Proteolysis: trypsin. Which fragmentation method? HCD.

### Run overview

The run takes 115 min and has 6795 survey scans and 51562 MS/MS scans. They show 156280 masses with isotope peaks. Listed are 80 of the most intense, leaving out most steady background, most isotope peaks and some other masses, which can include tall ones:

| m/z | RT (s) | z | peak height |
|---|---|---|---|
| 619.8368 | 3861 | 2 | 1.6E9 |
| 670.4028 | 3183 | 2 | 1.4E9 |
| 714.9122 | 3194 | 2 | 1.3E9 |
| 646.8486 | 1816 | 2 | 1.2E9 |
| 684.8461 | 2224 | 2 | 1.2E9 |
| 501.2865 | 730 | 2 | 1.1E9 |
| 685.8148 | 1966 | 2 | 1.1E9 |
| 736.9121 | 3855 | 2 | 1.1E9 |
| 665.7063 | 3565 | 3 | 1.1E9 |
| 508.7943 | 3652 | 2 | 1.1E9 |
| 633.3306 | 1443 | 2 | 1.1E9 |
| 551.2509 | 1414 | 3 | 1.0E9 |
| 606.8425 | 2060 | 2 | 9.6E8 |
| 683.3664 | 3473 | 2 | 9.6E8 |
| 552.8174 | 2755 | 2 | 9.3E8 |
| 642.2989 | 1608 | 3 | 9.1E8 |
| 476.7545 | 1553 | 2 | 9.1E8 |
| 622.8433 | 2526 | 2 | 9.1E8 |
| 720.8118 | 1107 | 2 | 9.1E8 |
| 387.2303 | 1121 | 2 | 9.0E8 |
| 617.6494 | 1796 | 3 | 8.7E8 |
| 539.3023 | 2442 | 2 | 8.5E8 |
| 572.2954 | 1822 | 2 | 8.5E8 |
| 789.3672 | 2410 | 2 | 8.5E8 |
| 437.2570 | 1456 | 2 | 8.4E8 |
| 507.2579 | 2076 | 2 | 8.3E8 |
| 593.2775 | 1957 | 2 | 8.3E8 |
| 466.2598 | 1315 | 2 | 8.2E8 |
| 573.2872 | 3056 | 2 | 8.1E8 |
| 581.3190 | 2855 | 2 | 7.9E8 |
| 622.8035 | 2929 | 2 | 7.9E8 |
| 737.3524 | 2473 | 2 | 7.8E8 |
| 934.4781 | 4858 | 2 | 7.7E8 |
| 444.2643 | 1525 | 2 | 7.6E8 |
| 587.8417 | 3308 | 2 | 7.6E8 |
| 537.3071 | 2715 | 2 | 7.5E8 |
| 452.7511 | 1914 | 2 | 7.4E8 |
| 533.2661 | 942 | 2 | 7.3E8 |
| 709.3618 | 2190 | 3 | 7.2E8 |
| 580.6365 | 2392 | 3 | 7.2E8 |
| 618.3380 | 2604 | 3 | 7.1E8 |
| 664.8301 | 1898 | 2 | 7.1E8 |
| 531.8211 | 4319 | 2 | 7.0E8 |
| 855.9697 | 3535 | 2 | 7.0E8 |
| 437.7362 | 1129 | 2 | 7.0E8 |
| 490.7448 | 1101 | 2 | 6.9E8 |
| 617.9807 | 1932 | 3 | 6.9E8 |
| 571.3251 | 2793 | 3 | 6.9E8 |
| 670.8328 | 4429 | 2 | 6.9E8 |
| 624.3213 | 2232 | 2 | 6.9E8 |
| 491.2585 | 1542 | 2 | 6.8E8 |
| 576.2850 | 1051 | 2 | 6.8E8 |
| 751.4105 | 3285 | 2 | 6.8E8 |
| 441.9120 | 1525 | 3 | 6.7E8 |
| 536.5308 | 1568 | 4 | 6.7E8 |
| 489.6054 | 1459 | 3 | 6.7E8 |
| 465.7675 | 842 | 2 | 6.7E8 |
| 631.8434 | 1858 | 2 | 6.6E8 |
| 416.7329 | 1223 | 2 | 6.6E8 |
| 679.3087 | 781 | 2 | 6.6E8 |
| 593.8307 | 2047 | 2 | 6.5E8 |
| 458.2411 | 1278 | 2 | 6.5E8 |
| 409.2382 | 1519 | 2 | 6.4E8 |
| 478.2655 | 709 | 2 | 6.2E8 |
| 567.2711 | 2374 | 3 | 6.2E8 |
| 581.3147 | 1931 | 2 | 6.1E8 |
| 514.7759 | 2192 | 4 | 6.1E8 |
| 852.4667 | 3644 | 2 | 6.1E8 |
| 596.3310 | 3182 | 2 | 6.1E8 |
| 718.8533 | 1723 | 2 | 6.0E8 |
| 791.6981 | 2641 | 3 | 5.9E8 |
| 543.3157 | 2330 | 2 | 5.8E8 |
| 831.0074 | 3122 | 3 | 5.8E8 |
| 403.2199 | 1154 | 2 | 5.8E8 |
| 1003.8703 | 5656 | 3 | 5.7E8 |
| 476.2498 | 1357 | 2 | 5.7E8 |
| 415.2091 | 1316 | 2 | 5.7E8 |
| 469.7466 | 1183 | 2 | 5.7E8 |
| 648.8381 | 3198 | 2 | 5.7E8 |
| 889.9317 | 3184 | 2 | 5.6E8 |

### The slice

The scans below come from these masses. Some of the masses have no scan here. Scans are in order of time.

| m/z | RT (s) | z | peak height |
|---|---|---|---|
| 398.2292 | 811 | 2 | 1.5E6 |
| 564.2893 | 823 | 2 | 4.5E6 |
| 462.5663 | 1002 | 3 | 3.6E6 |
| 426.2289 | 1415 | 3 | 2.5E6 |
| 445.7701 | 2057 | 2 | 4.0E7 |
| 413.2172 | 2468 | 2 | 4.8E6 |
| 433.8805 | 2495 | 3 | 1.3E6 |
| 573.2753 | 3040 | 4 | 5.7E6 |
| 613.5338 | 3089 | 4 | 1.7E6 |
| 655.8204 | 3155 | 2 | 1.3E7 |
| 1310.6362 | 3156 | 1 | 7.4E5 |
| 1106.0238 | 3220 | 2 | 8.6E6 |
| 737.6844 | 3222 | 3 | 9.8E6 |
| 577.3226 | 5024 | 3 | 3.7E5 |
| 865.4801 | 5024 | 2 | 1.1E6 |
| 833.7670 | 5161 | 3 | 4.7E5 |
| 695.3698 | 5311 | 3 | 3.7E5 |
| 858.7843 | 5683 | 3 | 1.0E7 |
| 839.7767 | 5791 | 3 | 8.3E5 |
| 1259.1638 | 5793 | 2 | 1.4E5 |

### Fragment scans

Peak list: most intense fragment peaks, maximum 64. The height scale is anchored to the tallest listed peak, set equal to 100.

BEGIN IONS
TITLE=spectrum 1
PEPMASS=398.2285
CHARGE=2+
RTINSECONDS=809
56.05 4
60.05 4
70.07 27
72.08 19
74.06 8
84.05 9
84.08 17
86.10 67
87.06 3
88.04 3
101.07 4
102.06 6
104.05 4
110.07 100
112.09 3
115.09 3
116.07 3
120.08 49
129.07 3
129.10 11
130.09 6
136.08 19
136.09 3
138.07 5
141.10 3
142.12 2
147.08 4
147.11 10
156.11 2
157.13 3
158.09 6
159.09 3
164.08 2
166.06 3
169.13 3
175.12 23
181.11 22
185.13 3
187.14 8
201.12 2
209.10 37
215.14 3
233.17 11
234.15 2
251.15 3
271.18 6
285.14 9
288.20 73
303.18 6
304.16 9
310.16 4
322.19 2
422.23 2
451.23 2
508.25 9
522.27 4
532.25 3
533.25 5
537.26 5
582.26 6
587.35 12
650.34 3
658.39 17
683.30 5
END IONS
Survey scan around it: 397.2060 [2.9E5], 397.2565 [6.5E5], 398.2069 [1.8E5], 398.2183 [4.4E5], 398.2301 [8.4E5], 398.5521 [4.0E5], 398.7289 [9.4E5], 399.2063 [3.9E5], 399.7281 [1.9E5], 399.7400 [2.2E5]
Proposed peptide: HALADIR
Match confidence: 0.50
Other candidates: HALADLR - 0.50
I/L variants: identical fragment masses.
Assigned peaks, assuming the first: imm. H = 110.07, y2 = 288.20, imm. L/I = 86.10, b2 = 209.10, y1 = 175.12, a2 = 181.11, y6 = 658.39, y5 = 587.35, b5 = 508.25, y2-NH3 = 271.18, y1-NH3 = 158.09, internal AL = 185.13, internal AL-CO = 157.13, imm. R-NH3 = 112.09, imm. D = 88.04, b3 = 322.19

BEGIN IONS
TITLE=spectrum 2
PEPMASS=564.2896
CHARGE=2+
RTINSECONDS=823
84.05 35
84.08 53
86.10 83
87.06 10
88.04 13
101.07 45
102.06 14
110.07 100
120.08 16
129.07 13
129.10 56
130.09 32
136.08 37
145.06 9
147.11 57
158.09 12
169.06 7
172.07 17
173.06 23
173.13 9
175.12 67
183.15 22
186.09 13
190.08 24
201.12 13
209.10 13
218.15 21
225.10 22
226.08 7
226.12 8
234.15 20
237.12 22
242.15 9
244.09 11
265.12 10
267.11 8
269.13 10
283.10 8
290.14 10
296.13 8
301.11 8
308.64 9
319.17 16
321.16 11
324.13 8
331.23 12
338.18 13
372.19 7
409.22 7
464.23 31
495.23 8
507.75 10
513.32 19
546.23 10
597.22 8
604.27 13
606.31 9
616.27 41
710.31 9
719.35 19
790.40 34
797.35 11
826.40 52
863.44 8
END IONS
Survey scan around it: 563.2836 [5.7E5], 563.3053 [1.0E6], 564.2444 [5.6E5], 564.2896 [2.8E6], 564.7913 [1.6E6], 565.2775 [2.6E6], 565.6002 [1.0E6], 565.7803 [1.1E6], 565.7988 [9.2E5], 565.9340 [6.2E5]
Proposed peptide: ISHASADDIAK
Match confidence: 0.99
Other candidates: -
Assigned peaks: imm. H = 110.07, imm. L/I = 86.10, y1 = 147.11, y1-H2O = 129.10, imm. K-NH3 = 84.08, y8 = 790.40, y1-NH3 = 130.09, y9^2 = 464.23, y2 = 218.15, y7 = 719.35, b3 = 338.18, b2 = 201.12, imm. D = 88.04, y3 = 331.23, b8 = 797.35, y10^2 = 507.75, a2 = 173.13, internal SHA = 296.13, b4 = 409.22

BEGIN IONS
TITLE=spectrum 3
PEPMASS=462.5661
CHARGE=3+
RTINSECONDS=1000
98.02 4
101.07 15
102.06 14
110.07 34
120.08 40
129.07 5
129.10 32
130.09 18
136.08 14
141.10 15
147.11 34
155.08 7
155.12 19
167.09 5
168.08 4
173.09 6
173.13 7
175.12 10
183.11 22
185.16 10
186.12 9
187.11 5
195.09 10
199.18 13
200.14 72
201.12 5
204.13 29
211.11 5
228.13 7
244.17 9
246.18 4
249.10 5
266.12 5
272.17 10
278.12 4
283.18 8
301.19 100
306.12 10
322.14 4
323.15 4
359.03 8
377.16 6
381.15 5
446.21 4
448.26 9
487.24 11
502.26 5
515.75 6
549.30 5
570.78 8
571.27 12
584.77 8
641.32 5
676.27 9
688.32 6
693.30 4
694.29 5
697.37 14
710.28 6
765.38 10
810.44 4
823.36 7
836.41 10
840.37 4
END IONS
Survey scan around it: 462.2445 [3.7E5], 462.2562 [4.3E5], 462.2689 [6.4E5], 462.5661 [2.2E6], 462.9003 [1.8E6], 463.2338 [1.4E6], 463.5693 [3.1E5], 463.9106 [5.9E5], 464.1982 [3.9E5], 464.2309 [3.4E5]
Proposed peptide: NIQGHASETFPGK
Match confidence: 0.99
Other candidates: -
Assigned peaks: y3 = 301.19, a2 = 200.14, imm. F = 120.08, y1 = 147.11, imm. H = 110.07, y1-H2O = 129.10, y2 = 204.13, y1-NH3 = 130.09, imm. Q = 101.07, imm. E = 102.06, y11-NH3^2 = 571.27, y9^2 = 487.24, y8 = 836.41, internal GH = 195.09, y7 = 765.38, y2-H2O = 186.12, y4 = 448.26, y3-H2O = 283.18, y11-H2O^2 = 570.78, internal PG = 155.08, b2 = 228.13, y10^2 = 515.75, internal GHA = 266.12, b2-NH3 = 211.11, y2-NH3 = 187.11, internal GH-CO = 167.09, y5 = 549.30, internal QGH = 323.15

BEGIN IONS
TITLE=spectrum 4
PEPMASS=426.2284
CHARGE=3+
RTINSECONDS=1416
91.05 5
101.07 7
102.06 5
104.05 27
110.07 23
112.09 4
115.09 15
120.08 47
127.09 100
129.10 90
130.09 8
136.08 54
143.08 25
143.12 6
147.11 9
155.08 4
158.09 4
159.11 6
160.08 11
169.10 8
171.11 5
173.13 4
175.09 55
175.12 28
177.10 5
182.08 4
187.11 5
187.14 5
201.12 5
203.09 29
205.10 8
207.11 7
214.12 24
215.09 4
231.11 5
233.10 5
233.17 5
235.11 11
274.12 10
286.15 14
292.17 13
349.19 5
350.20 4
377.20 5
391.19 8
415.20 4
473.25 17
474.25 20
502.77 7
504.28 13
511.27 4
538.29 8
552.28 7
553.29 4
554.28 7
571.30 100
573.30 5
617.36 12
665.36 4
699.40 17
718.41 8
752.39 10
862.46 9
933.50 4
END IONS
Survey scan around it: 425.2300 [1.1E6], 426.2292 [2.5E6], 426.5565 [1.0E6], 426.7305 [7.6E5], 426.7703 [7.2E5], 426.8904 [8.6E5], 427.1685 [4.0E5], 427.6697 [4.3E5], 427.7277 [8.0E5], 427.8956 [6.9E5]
Proposed peptide: SIVDYKPNLDL
Match confidence: 0.90
Other candidates: -
Assigned peaks: y5 = 571.30, imm. Y = 136.08, y4 = 474.25, y6 = 699.40, y7 = 862.46, y5-NH3 = 554.28, b10^2 = 573.30, b2 = 201.12, y5-H2O = 553.29, a2 = 173.13, y6^2 = 350.20

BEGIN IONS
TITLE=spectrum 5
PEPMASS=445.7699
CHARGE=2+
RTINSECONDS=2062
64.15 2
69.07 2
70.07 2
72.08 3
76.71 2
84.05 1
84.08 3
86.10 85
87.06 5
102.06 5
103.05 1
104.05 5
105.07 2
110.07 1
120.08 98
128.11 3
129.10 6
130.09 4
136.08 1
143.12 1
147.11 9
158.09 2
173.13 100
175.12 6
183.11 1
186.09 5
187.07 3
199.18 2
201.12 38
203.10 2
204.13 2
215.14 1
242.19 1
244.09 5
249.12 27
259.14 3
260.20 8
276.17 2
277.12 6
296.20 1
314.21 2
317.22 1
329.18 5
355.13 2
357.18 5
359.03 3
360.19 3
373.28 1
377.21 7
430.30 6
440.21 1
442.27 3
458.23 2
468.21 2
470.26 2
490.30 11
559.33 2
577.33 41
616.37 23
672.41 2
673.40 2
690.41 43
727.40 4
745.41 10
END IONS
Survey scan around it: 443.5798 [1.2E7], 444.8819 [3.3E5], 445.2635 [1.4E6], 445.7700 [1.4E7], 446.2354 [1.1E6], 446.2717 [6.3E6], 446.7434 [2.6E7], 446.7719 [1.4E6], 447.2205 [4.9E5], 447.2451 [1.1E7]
Proposed peptide: unassigned

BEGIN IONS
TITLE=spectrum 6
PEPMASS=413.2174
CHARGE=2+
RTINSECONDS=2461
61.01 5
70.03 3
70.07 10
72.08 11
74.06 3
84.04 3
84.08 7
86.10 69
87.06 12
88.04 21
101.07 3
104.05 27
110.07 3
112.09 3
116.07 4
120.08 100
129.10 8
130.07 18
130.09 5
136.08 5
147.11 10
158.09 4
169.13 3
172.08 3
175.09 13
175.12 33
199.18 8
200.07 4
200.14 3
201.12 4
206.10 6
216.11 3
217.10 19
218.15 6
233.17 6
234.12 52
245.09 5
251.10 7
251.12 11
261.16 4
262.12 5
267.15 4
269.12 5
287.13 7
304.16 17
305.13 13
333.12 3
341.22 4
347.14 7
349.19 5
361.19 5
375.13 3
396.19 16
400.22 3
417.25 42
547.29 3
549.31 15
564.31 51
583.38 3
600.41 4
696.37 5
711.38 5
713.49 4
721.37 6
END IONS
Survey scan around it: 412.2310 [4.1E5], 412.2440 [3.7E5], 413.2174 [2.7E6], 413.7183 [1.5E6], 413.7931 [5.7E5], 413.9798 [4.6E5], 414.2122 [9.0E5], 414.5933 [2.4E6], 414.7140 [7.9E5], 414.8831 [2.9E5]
Proposed peptide: NFFAAQK
Match confidence: 0.60
Other candidates: NFFAQAK - 0.35
The peaks leave doubt about the order of one residue pair.
Assigned peaks, assuming the first: imm. F = 120.08, a2 = 234.12, y5 = 564.31, y4 = 417.25, a1 = 87.06, y1 = 147.11, y1-H2O = 129.10, imm. K-NH3 = 84.08, b2 = 262.12, b2-NH3 = 245.09, y6 = 711.38, y1-NH3 = 130.09, imm. Q-NH3 = 84.04, y5-NH3 = 547.29, imm. Q = 101.07, y4-NH3 = 400.22

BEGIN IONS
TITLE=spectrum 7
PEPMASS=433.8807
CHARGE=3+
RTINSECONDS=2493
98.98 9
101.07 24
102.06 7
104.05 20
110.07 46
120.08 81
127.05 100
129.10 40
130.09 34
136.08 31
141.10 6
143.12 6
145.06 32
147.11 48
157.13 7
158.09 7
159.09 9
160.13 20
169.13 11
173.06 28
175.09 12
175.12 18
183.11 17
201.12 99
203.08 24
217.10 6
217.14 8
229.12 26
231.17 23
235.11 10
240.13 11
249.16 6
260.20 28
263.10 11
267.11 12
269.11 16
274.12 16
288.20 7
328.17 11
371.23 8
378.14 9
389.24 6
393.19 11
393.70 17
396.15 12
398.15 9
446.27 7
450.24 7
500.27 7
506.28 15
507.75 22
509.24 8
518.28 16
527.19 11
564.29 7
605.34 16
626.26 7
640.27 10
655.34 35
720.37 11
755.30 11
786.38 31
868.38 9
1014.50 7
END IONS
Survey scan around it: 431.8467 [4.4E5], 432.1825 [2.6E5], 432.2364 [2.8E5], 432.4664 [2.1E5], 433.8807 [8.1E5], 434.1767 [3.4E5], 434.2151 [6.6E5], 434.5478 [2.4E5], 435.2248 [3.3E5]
Proposed peptide: GDLDIMHEELK
Match confidence: 0.99
Other candidates: -
Assigned peaks: y1 = 147.11, imm. H = 110.07, y1-H2O = 129.10, y5 = 655.34, y1-NH3 = 130.09, a2 = 145.06, y6 = 786.38, b2 = 173.06, y2 = 260.20, y8^2 = 507.75, imm. M = 104.05, y6^2 = 393.70, y4 = 518.28, internal HEE = 396.15, y5^2 = 328.17, internal MHEE = 527.19, internal MHE = 398.15, internal HEE-H2O = 378.14, y3-H2O = 371.23, imm. E = 102.06, y9^2 = 564.29, y8 = 1014.50, y7^2 = 450.24, y4-H2O = 500.27, y3 = 389.24
Probable co-eluting peptide: FDVISMR (2+), giving y1 = 175.12, b2 = 263.10, y3 = 393.19, y4 = 506.28, y5 = 605.34, y6 = 720.37

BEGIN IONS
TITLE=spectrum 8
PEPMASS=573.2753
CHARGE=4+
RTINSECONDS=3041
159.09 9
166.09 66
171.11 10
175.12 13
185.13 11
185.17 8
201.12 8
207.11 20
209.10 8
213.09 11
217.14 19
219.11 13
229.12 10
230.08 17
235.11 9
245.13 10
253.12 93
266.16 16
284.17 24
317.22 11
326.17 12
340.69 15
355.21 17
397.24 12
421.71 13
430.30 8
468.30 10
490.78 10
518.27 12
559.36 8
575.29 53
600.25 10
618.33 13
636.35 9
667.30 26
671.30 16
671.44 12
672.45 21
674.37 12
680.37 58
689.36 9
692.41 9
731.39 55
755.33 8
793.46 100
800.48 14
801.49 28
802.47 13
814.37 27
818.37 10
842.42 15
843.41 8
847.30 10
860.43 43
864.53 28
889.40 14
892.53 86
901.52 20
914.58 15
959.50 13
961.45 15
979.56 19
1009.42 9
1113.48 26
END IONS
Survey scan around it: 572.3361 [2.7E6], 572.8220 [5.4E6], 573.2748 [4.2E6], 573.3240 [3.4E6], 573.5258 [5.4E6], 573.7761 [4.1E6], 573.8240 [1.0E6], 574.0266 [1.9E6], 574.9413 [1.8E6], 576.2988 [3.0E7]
Proposed peptide: NDNVPHMYAAFAVEGVGYAHK
Match confidence: 0.99
Other candidates: -
Assigned peaks: y7 = 731.39, y5 = 575.29, y8 = 860.43, b10 = 1113.48, y2 = 284.17, b2 = 230.08, y3 = 355.21, internal PHMYAA = 671.30, y2-H2O = 266.16, y8-H2O = 842.42, y8-H2O^2 = 421.71, y9 = 959.50, y6 = 674.37, y4 = 518.27, y8-NH3 = 843.41

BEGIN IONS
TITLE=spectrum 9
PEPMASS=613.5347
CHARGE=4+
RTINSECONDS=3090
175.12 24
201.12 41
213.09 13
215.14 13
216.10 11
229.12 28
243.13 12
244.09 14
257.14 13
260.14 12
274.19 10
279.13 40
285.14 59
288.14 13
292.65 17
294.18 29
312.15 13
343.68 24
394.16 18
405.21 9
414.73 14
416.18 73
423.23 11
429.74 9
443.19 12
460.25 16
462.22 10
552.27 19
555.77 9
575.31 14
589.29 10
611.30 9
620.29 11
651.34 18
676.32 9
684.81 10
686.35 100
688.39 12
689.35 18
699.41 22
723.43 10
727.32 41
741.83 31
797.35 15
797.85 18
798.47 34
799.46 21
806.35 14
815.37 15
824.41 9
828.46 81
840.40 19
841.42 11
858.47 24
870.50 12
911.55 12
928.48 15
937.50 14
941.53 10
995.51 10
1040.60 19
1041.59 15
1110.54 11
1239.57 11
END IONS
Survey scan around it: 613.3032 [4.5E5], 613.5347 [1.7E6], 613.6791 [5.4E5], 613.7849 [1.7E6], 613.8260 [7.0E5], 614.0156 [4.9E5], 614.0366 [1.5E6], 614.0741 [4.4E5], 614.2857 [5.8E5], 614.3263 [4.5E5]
Proposed peptide: FHMPVDLENEEDTDKVEEFK
Match confidence: 0.99
Other candidates: -
Assigned peaks: b3 = 416.18, b2 = 285.14, b6 = 727.32, y12^2 = 741.83, y2 = 294.18, y4 = 552.27, b7 = 840.40, y13-NH3^2 = 797.85, y5 = 651.34, y13-H2O^2 = 797.35, y13^2 = 806.35, internal PVD = 312.15, a2 = 257.14, internal MPVD = 443.19, y10^2 = 620.29, y3 = 423.23, y9 = 1110.54, y10 = 1239.57, y11^2 = 684.81, y8 = 995.51, y3-H2O = 405.21, y9^2 = 555.77

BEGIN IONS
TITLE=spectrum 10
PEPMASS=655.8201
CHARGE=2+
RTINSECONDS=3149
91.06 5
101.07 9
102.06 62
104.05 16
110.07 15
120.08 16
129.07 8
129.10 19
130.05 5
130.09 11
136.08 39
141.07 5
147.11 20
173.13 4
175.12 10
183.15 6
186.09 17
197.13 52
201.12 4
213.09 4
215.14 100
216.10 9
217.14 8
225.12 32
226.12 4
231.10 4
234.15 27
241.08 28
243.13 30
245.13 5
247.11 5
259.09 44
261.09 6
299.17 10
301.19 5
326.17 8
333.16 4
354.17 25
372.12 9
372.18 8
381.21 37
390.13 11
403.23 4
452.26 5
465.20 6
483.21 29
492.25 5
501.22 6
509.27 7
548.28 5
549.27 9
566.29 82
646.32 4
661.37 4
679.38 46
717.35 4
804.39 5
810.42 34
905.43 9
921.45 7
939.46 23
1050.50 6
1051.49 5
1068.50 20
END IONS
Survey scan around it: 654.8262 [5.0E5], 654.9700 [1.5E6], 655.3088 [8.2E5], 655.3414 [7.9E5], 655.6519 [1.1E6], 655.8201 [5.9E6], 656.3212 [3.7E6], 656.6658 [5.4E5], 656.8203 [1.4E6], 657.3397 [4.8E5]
Proposed peptide: ELEEMIGQFSK
Match confidence: 0.99
Other candidates: -
Assigned peaks: a2 = 215.14, y5 = 566.29, a1 = 102.06, y6 = 679.38, internal EE = 259.09, y3 = 381.21, y7 = 810.42, b2-H2O = 225.12, b2 = 243.13, b4-H2O = 483.21, internal EE-H2O = 241.08, y2 = 234.15, b3-H2O = 354.17, y8 = 939.46, y9 = 1068.50, y1 = 147.11, y1-H2O = 129.10, internal GQ = 186.09, imm. M = 104.05, imm. F = 120.08, y1-NH3 = 130.09, internal EEM = 390.13, internal IGQ = 299.17, imm. Q = 101.07, y5-NH3 = 549.27, internal EEM-H2O = 372.12, b3 = 372.18, internal MI-CO = 217.14, y4 = 509.27, y8-H2O = 921.45, b4 = 501.22, internal EM = 261.09, y9-H2O = 1050.50, y4-NH3 = 492.25, y5-H2O = 548.28, internal MI = 245.13, internal GQF = 333.16, y6-H2O = 661.37, internal EE-CO = 231.10

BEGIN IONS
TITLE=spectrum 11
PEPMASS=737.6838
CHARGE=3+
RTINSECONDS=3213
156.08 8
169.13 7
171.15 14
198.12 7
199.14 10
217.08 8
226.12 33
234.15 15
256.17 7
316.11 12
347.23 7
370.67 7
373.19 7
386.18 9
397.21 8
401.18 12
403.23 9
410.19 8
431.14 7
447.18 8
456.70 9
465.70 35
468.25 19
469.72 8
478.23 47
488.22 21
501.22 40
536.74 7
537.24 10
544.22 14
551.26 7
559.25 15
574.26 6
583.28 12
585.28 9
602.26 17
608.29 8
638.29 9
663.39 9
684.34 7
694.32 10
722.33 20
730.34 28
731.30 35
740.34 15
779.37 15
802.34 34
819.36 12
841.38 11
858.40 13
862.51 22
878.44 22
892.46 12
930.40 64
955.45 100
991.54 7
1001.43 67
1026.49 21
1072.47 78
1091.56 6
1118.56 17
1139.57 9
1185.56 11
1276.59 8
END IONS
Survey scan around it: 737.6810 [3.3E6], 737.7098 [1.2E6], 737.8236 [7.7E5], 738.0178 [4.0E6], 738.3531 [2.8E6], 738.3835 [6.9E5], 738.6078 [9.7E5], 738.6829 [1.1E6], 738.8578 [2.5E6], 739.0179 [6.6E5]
Proposed peptide: [Acetyl]-SYTAHEAQAALAPQFDAYSK
Match confidence: 0.99
Other candidates: -
Assigned peaks: y8 = 955.45, b10 = 1072.47, b9 = 1001.43, b8 = 930.40, y8^2 = 478.23, b9^2 = 501.22, b6 = 731.30, b8^2 = 465.70, b7 = 802.34, internal PQ = 226.12, y6 = 730.34, internal PQFD = 488.22, y9 = 1026.49, y4 = 468.25, b5 = 602.26, internal PQFDA = 559.25, y2 = 234.15, y7 = 858.40, y5 = 583.28, b11 = 1185.56, y10 = 1139.57, b8-H2O^2 = 456.70, y3 = 397.21, b4-H2O = 447.18, y8-NH3^2 = 469.72, internal PQF = 373.19, internal PQ-CO = 198.12, internal AAL = 256.17, b10^2 = 536.74, a5 = 574.26

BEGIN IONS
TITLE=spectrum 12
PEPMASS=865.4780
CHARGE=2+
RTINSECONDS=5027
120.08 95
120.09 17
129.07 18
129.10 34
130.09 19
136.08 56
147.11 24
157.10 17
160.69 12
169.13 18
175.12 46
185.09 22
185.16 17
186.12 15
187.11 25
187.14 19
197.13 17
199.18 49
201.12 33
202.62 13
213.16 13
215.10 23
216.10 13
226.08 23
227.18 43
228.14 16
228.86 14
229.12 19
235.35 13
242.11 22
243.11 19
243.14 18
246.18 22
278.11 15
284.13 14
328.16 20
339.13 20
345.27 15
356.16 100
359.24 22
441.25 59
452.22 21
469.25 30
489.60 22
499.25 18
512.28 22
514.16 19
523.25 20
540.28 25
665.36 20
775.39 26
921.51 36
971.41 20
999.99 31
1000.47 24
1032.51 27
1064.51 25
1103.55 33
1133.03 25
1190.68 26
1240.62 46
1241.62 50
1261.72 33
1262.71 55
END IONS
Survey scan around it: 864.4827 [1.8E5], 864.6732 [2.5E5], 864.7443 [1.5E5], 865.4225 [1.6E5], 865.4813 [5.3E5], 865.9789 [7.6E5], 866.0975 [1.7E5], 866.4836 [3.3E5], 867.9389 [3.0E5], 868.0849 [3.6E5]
Proposed peptide: PSGNIAGLVGVDQYLVK
Match confidence: 0.99
Other candidates: -
Assigned peaks: b4 = 356.16, a5 = 441.25, imm. Y = 136.08, y8 = 921.51, y1-H2O = 129.10, y12 = 1261.72, b5 = 469.25, y11 = 1190.68, b6 = 540.28, y1 = 147.11, b2 = 185.09, y2 = 246.18, a6 = 512.28, b3 = 242.11, b5-NH3 = 452.22, b4-NH3 = 339.13, b6-NH3 = 523.25, a4 = 328.16, y1-NH3 = 130.09, a2 = 157.10

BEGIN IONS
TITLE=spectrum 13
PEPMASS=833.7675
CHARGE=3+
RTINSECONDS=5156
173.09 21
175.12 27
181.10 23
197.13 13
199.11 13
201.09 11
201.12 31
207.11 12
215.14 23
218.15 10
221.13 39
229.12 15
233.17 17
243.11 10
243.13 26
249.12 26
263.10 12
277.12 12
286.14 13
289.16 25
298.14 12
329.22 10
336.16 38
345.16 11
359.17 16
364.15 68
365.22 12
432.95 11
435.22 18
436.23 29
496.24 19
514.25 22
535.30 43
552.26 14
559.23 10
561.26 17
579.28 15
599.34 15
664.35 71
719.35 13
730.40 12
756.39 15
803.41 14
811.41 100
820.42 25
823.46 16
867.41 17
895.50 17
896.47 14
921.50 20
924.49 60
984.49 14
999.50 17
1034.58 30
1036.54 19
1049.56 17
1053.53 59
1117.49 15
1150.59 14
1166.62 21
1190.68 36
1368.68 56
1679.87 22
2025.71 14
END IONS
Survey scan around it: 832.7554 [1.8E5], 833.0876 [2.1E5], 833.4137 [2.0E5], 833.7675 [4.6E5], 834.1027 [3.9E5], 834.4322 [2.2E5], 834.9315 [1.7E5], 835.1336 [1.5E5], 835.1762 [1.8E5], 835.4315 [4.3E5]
Proposed peptide: TAYVSGLQPTISDIELFEVFNR
Match confidence: 0.99
Other candidates: -
Assigned peaks: y6 = 811.41, y5 = 664.35, y7 = 924.49, y8 = 1053.53, y11 = 1368.68, y4 = 535.30, b3 = 336.16, internal IS = 201.12, y3 = 436.23, y1 = 175.12, internal FE-CO = 249.12, internal IE = 243.13, y2 = 289.16, b8 = 820.42, internal PT-H2O = 181.10, internal TI = 215.14, y14 = 1679.87, internal PTISD = 514.25, y9 = 1166.62, b2 = 173.09, b4 = 435.22, b6 = 579.28, internal DI = 229.12, internal TI-H2O = 197.13, internal PT = 199.11, internal FE = 277.12

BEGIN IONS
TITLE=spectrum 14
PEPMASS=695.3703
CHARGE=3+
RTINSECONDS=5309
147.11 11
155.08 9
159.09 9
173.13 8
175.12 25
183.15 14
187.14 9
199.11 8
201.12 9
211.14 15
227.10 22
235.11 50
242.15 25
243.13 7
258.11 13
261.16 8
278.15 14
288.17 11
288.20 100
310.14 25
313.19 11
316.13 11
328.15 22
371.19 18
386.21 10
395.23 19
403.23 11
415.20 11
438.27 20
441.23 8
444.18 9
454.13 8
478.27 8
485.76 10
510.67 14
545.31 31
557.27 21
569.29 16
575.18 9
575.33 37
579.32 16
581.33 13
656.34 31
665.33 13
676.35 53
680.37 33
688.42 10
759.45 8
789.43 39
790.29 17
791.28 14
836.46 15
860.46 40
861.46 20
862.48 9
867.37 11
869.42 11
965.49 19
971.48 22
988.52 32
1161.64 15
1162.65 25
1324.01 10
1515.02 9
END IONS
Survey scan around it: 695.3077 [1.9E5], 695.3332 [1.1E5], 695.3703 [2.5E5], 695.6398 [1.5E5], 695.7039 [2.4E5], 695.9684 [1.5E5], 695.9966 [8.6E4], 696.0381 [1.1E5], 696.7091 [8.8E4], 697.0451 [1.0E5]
Proposed peptide: LQEWVPETIQALMAADIR
Match confidence: 0.99
Other candidates: -
Assigned peaks: y2 = 288.20, y6 = 676.35, y8 = 860.46, y7 = 789.43, y9 = 988.52, y5 = 545.31, b5 = 656.34, internal PET-H2O = 310.14, y1 = 175.12, b2 = 242.15, internal PET = 328.15, internal PE = 227.10, y9-NH3 = 971.48, b4 = 557.27, b8-H2O = 965.49, b3 = 371.19, internal PETIQ = 569.29, internal QE = 258.11, internal IQA = 313.19, y3 = 403.23, internal EWV = 415.20, internal EW = 316.13, y9-H2O^2 = 485.76, y3-NH3 = 386.21, imm. W = 159.09, internal PE-CO = 199.11, internal PETI = 441.23

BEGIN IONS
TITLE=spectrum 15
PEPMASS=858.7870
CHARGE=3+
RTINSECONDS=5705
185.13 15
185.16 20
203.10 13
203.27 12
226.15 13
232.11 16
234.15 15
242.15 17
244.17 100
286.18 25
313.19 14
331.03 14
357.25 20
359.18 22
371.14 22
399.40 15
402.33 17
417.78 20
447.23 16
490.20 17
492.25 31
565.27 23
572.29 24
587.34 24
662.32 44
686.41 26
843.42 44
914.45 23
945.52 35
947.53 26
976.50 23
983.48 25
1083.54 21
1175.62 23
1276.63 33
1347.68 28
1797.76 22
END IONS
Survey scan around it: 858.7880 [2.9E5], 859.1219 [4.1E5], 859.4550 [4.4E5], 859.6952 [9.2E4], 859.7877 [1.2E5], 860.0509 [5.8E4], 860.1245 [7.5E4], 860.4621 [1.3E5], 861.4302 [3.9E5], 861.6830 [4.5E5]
Proposed peptide: TALQDASGVASLLATTEC[Carbamidomethyl]VVTEIPK
Match confidence: 0.90
Other candidates: -
Assigned peaks: y2 = 244.17, b9 = 843.42, y8 = 945.52, y11 = 1276.63, y12 = 1347.68, y6 = 686.41, b11-H2O = 983.48, b3 = 286.18, y5 = 587.34, b10 = 914.45, y10 = 1175.62, internal C[Carbamidomethyl]VV = 359.18, y3 = 357.25, internal LQ = 242.15, internal AL = 185.13, internal ALQ = 313.19, internal TT = 203.10, y2-H2O = 226.15

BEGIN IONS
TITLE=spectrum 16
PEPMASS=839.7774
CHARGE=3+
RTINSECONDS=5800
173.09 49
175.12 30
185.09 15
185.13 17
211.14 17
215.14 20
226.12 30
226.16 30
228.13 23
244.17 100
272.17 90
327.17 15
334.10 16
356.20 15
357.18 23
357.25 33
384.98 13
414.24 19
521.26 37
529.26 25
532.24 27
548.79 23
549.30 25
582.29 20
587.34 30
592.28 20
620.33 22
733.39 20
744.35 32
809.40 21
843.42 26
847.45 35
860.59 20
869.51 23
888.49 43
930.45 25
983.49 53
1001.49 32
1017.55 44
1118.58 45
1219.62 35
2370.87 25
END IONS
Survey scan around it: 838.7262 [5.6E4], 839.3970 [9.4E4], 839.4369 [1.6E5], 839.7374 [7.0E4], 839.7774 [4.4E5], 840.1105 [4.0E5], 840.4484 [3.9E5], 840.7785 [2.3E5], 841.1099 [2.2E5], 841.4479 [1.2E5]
Compared with scan 15, the neutral mass is about 57.03 Da lighter. Shared peaks include scan 15's b9, y2, y3 and y5. Moved by the same mass: scan 15's y8 to 888.49, y10 to 1118.58, y11 to 1219.62.
Proposed peptide: TALQDASGVASLLATTECVVTEIPK
Match confidence: 0.98
Other candidates: -
Assigned peaks: y2 = 244.17, b11-H2O = 983.49, b2 = 173.09, y10 = 1118.58, y8 = 888.49, y11 = 1219.62, y3 = 357.25, b8 = 744.35, b11 = 1001.49, y2-H2O = 226.16, y5 = 587.34, b9 = 843.42, b5 = 529.26, internal LQD = 357.18, internal GVA = 228.13, b6-H2O = 582.29, b4 = 414.24, internal AL = 185.13, internal IP = 211.14, internal TEC = 334.10

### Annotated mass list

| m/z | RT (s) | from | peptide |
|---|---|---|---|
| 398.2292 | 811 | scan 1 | HALADIR (I or L uncertain) |
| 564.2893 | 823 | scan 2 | ISHASADDIAK |
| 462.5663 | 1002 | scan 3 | NIQGHASETFPGK |
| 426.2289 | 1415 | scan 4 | SIVDYKPNLDL |
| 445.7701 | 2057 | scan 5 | no label |
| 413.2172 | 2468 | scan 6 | NFFAAQK (uncertain) |
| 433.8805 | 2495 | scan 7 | GDLDIMHEELK |
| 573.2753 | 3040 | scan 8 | NDNVPHMYAAFAVEGVGYAHK |
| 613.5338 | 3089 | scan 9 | FHMPVDLENEEDTDKVEEFK |
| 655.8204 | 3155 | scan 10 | ELEEMIGQFSK |
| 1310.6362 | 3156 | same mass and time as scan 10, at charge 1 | ELEEMIGQFSK |
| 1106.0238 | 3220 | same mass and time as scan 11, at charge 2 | [Acetyl]-SYTAHEAQAALAPQFDAYSK |
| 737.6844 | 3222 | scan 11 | [Acetyl]-SYTAHEAQAALAPQFDAYSK |
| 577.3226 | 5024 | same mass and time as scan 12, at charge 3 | PSGNIAGLVGVDQYLVK |
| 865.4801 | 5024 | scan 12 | PSGNIAGLVGVDQYLVK |
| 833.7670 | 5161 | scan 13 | TAYVSGLQPTISDIELFEVFNR |
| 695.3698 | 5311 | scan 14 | LQEWVPETIQALMAADIR |
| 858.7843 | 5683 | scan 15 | TALQDASGVASLLATTEC[Carbamidomethyl]VVTEIPK |
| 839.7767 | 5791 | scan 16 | TALQDASGVASLLATTECVVTEIPK |
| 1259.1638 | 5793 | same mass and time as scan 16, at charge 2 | TALQDASGVASLLATTECVVTEIPK |